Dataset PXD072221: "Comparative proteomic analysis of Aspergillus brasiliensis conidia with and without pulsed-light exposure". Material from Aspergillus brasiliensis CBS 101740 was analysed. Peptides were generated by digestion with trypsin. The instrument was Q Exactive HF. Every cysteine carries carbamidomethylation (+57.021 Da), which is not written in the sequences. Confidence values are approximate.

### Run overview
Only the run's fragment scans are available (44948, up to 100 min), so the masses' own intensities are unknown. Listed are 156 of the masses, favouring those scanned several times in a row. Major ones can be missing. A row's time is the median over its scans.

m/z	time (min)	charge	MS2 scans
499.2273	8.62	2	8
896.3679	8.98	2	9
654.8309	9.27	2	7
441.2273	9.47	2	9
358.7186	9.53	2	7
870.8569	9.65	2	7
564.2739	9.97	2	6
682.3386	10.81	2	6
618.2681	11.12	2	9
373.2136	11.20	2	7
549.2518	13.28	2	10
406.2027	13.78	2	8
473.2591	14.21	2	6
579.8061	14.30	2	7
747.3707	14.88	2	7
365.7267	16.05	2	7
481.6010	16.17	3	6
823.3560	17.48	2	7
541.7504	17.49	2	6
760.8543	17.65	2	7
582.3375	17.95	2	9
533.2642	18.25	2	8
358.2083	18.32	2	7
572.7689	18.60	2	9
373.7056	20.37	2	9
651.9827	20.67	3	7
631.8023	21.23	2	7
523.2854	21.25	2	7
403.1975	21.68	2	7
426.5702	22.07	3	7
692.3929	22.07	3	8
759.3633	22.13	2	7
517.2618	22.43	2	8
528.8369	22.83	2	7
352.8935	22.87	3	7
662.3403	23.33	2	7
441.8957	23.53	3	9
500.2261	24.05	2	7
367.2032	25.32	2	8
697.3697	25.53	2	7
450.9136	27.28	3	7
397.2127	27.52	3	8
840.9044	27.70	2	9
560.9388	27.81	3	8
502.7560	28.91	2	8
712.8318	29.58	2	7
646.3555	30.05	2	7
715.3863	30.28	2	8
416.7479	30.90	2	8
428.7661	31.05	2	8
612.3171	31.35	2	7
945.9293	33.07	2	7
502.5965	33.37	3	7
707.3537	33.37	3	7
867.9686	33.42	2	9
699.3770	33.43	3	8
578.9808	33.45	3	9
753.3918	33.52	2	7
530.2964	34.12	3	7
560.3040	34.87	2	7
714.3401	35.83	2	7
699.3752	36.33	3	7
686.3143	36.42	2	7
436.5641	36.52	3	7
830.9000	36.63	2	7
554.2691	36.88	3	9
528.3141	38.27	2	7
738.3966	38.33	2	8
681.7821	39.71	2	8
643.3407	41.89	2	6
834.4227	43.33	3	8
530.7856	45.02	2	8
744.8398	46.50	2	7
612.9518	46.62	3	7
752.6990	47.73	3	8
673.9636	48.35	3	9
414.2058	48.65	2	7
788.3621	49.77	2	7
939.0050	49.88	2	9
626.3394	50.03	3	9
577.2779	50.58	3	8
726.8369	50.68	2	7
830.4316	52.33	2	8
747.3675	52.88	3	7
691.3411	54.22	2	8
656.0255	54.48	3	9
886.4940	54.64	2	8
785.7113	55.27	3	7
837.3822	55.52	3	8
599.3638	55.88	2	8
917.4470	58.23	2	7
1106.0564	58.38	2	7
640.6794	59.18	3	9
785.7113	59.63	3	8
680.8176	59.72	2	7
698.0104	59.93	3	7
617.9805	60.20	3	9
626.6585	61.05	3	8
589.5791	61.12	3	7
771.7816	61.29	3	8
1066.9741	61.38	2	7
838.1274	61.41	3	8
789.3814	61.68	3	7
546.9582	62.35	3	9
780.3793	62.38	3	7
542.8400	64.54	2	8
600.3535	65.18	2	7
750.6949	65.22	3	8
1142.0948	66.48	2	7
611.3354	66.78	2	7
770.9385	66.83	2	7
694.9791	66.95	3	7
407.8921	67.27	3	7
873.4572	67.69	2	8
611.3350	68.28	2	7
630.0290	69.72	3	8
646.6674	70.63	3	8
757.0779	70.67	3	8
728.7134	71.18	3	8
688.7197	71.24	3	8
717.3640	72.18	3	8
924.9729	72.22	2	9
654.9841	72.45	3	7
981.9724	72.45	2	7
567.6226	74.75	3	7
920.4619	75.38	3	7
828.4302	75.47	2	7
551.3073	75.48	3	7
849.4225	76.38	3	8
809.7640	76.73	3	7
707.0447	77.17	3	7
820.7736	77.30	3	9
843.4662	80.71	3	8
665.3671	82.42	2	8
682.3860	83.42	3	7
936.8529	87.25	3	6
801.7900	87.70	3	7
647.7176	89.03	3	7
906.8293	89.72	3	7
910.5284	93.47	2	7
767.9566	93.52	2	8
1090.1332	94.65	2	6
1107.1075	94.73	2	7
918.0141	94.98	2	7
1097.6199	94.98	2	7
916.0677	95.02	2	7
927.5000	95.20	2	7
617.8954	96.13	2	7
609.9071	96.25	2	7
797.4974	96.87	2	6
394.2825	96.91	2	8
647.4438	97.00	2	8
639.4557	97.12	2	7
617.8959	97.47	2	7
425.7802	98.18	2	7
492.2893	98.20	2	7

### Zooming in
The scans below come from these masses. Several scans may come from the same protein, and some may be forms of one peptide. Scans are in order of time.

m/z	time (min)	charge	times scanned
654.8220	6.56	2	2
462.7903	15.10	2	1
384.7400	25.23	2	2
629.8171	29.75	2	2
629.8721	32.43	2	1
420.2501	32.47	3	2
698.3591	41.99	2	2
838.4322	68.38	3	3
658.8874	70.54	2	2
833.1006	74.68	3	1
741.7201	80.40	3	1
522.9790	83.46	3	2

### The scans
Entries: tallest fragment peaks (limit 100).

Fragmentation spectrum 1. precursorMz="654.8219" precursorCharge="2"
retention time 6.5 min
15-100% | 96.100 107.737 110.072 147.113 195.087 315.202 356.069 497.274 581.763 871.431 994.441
Call: HGDKGPECLPAK [90%]
Protein: Oleate hydratase (ASPBRDRAFT_133809, A0A1L9U9A2)
Peaks accounted for: 315.202 is y3 | 994.441 is b9 | 147.113 is y1 | 195.087 is b2 | 110.072 is imm. H | 871.431 is y8 | 581.763 is b11 2+

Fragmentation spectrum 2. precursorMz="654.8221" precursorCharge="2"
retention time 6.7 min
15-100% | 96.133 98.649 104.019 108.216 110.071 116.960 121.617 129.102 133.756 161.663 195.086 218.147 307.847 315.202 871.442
Same precursor as scan 1 and at about the same time. The peaks in common include scan 1's b2, y3 and y8.
Call: HGDKGPECLPAK [90%]
Protein: Oleate hydratase (ASPBRDRAFT_133809, A0A1L9U9A2)
Peaks accounted for: 315.202 is y3 | 110.071 is imm. H | 129.102 is y1-H2O | 871.442 is y8 | 218.147 is y2 | 195.086 is b2

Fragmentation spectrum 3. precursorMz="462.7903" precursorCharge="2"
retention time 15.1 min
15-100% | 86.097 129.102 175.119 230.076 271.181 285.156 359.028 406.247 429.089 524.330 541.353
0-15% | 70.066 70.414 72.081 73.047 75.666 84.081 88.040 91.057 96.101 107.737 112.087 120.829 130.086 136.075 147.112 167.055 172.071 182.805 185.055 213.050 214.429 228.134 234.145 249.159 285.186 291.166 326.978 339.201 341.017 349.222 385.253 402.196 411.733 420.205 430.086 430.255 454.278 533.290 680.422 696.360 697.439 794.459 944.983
Call: INGVPLRR [95%]
Protein: 60S ribosomal protein L6 (ASPBRDRAFT_64478, A0A1L9UQ94)
Peaks accounted for: 86.097 is imm. L/I | 175.119 is y1 | 285.156 is b3 | 541.353 is y4 | 524.330 is y4-NH3 | 271.181 is y4 2+ | 406.247 is y7 2+ | 72.081 is imm. V | 228.134 is b2 | 70.066 is imm. P | 454.278 is parent-NH3 2+ | 112.087 is imm. R-NH3 | 697.439 is y6 | 349.222 is y6 2+ | 680.422 is y6-NH3 | 794.459 is y7-NH3

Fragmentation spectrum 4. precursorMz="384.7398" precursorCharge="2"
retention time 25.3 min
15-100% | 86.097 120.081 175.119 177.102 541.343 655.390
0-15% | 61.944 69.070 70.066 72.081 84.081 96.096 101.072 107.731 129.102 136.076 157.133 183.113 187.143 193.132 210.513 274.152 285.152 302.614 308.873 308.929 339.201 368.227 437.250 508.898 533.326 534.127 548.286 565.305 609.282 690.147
Compared with scan 3, this peptide measures about 156.10 Da lighter. Shared peaks include that scan's b3 and y1. Shifted by that mass: scan 3's y6 to 541.343 (y5 here).
Call: INGVPLR [65%]
Protein: 60S ribosomal protein L6 (ASPBRDRAFT_64478, A0A1L9UQ94), if the peptide is right
Peaks accounted for: 86.097 is imm. L/I | 175.119 is y1 | 655.390 is y6 | 541.343 is y5 | 368.227 is y3-NH3 | 285.152 is b3 | 72.081 is imm. V | 70.066 is imm. P

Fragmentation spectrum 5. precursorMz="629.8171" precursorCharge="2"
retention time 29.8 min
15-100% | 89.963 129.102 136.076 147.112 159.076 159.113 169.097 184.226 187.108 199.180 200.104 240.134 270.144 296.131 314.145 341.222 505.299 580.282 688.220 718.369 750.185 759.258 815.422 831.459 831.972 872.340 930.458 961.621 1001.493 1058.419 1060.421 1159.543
Call: VSAADYFTKEK [99%]
Protein: 60S ribosomal protein L6 (ASPBRDRAFT_64478, A0A1L9UQ94)
Peaks accounted for: 187.108 is b2 | 136.076 is imm. Y | 159.113 is a2 | 815.422 is y6 | 240.134 is b3-H2O | 580.282 is y10 2+ | 169.097 is b2-H2O | 505.299 is y4 | 129.102 is y1-H2O | 1001.493 is y8 | 1159.543 is y10 | 930.458 is y7 | 147.112 is y1

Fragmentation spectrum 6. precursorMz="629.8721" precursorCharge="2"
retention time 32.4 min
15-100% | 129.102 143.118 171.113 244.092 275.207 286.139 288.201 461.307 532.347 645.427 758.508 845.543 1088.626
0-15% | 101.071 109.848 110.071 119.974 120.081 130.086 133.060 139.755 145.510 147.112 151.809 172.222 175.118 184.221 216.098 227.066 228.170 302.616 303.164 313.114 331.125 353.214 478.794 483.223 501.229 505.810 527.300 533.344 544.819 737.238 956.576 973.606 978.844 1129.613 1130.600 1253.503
Call: AVDQSILASVKK [99%]
Protein: 60S ribosomal protein L6 (ASPBRDRAFT_64478, A0A1L9UQ94)
Peaks accounted for: 143.118 is a2 | 171.113 is b2 | 129.102 is y1-H2O | 1088.626 is y10 | 845.543 is y8 | 645.427 is y6 | 532.347 is y5 | 758.508 is y7 | 275.207 is y2 | 244.092 is internal DQ | 461.307 is y4 | 286.139 is b3 | 147.112 is y1 | 331.125 is internal DQS | 973.606 is y9 | 956.576 is y9-NH3 | 313.114 is internal DQS-H2O | 130.086 is y1-NH3 | 478.794 is y9-NH3 2+ | 544.819 is y10 2+ | 483.223 is b5-H2O | 101.071 is imm. Q | 501.229 is b5 | 216.098 is internal QS | 228.170 is internal VK

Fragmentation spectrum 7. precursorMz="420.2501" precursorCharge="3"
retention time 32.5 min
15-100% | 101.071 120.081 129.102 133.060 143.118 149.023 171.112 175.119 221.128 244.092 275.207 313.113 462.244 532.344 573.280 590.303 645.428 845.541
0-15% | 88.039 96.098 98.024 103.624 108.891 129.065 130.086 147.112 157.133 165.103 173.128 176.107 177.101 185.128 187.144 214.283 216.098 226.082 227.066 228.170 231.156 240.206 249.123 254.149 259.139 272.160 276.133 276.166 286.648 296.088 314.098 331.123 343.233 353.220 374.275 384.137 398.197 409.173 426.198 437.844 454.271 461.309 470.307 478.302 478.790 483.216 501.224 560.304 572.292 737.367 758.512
The same neutral mass as scan 6, at another charge and at about the same time. Shared peaks include that scan's b5, y1, y2, y4, y5, y6, y7 and y8.
Call: AVDQSILASVKK [99%]
Protein: 60S ribosomal protein L6 (ASPBRDRAFT_64478, A0A1L9UQ94)
Peaks accounted for: 143.118 is a2 | 129.102 is y1-H2O | 645.428 is y6 | 532.344 is y5 | 845.541 is y8 | 171.112 is b2 | 275.207 is y2 | 313.113 is internal DQS-H2O | 101.071 is imm. Q | 461.309 is y4 | 758.512 is y7 | 331.123 is internal DQS | 478.790 is y9-NH3 2+ | 147.112 is y1 | 130.086 is y1-NH3 | 88.039 is imm. D | 374.275 is y3 | 501.224 is b5 | 478.302 is y9-H2O 2+ | 483.216 is b5-H2O | 231.156 is y4 2+ | 254.149 is internal LAS-H2O | 272.160 is internal LAS

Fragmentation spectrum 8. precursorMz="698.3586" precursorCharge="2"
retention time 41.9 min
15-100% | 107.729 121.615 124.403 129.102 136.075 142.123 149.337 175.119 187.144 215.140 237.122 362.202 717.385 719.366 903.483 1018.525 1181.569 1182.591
Call: LTYDSVNQLAGSK [90%]
Protein: Uncharacterized protein (ASPBRDRAFT_212095, A0A1L9U1A1)
Peaks accounted for: 136.075 is imm. Y | 187.144 is a2 | 1018.525 is y10 | 1181.569 is y11 | 903.483 is y9 | 215.140 is b2 | 717.385 is y7 | 129.102 is y1-H2O | 362.202 is y4

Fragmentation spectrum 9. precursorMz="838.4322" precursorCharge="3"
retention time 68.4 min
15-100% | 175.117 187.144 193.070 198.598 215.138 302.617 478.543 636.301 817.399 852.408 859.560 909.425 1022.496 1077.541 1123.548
Call: TIYVKPDDIVM(ox)VTLGSTTSATER [90%]
Protein: Oleate hydratase (ASPBRDRAFT_133809, A0A1L9U9A2)
Peaks accounted for: 909.425 is y9 | 187.144 is a2 | 1022.496 is y10 | 215.138 is b2 | 175.117 is y1 | 1123.548 is y11 | 852.408 is y8

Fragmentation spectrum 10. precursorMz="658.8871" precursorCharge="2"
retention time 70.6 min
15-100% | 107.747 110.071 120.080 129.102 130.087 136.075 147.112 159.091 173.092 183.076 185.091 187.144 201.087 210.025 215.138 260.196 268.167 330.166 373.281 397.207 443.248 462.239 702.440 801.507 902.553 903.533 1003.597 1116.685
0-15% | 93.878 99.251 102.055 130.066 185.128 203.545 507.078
Call: EALTTVSEIILK [99%]
Protein: Oleate hydratase (ASPBRDRAFT_133809, A0A1L9U9A2)
Peaks accounted for: 201.087 is b2 | 902.553 is y8 | 702.440 is y6 | 1003.597 is y9 | 801.507 is y7 | 129.102 is y1-H2O | 147.112 is y1 | 173.092 is a2 | 260.196 is y2 | 330.166 is internal SEI | 187.144 is internal LT-CO | 215.138 is internal LT | 1116.685 is y10 | 397.207 is b4-H2O | 373.281 is y3 | 443.248 is internal SEII | 130.087 is y1-NH3 | 183.076 is b2-H2O | 102.055 is a1 | 185.128 is internal AL

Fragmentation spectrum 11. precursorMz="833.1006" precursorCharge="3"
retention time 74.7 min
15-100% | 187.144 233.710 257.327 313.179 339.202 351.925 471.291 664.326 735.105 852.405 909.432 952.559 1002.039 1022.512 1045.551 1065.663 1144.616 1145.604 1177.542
Against scan 9, this peptide measures about 15.99 Da lighter. Shared peaks include scan 9's y8, y9 and y10.
Call: TIYVKPDDIVMVTLGSTTSATER [90%]
Protein: Oleate hydratase (ASPBRDRAFT_133809, A0A1L9U9A2)
Peaks accounted for: 909.432 is y9 | 1144.616 is b10 | 1045.551 is b9 | 187.144 is a2 | 1022.512 is y10 | 664.326 is y6 | 852.405 is y8

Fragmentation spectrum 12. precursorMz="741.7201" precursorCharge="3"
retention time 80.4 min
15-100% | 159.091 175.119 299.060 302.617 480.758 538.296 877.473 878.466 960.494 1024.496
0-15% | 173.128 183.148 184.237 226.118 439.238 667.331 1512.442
Call: TKYTIYESVIM(ox)PIESYLR picked at isotope +1 [90%]
Protein: Oleate hydratase (ASPBRDRAFT_133809, A0A1L9U9A2)
Peaks accounted for: 877.473 is y7 | 175.119 is y1 | 1024.496 is y8 | 538.296 is y4 | 667.331 is y5 | 439.238 is y7 2+

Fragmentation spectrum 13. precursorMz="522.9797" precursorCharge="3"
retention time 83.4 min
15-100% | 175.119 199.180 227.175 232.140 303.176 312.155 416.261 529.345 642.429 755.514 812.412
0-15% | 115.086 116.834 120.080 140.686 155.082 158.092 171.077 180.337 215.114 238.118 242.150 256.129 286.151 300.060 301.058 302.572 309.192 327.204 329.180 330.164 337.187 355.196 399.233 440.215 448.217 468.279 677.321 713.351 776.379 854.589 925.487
Call: ESLQPGTVLILLAGR [99%]
Protein: 60S ribosomal protein L6 (ASPBRDRAFT_64478, A0A1L9UQ94)
Peaks accounted for: 529.345 is y5 | 416.261 is y4 | 642.429 is y6 | 303.176 is y3 | 755.514 is y7 | 175.119 is y1 | 227.175 is internal LI | 199.180 is internal LI-CO | 312.155 is b3-H2O | 812.412 is b8 | 232.140 is y2 | 355.196 is internal PGTV | 440.215 is b4-H2O | 286.151 is y3-NH3 | 238.118 is internal PGT-H2O | 256.129 is internal PGT | 329.180 is internal SLQ | 468.279 is internal PGTVL | 242.150 is internal LQ | 215.114 is y2-NH3 | 854.589 is y8 | 158.092 is y1-NH3 | 925.487 is b9 | 713.351 is b7 | 155.082 is internal PG | 399.233 is y4-NH3 | 330.164 is b3

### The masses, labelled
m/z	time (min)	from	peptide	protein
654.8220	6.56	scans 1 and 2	HGDKGPECLPAK	Oleate hydratase (A0A1L9U9A2)
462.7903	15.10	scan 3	INGVPLRR	60S ribosomal protein L6 (A0A1L9UQ94)
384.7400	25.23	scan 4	INGVPLR (uncertain)	60S ribosomal protein L6 (A0A1L9UQ94), if the peptide is right
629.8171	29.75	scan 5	VSAADYFTKEK	60S ribosomal protein L6 (A0A1L9UQ94)
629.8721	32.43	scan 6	AVDQSILASVKK	60S ribosomal protein L6 (A0A1L9UQ94)
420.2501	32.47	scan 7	AVDQSILASVKK	60S ribosomal protein L6 (A0A1L9UQ94)
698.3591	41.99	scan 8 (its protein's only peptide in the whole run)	LTYDSVNQLAGSK	Uncharacterized protein (A0A1L9U1A1) (rests on one peptide)
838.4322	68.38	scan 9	TIYVKPDDIVM(ox)VTLGSTTSATER	Oleate hydratase (A0A1L9U9A2)
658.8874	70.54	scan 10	EALTTVSEIILK	Oleate hydratase (A0A1L9U9A2)
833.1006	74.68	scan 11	TIYVKPDDIVMVTLGSTTSATER	Oleate hydratase (A0A1L9U9A2)
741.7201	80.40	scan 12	TKYTIYESVIM(ox)PIESYLR picked at isotope +1	Oleate hydratase (A0A1L9U9A2)
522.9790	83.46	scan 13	ESLQPGTVLILLAGR	60S ribosomal protein L6 (A0A1L9UQ94)

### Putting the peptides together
- Scans 1, 2, 9, 10, 11 and 12: 4 peptides of Oleate hydratase (ASPBRDRAFT_133809, A0A1L9U9A2). These scans cover residues 123-134, 217-234, 255-266 and 273-295 of its 538 residues.
- Scans 3, 5, 6, 7 and 13: 4 peptides of 60S ribosomal protein L6 (ASPBRDRAFT_64478, A0A1L9UQ94). These scans cover residues 52-66, 91-98, 124-134 and 166-177 of its 202 residues. Scan 4 may belong here too.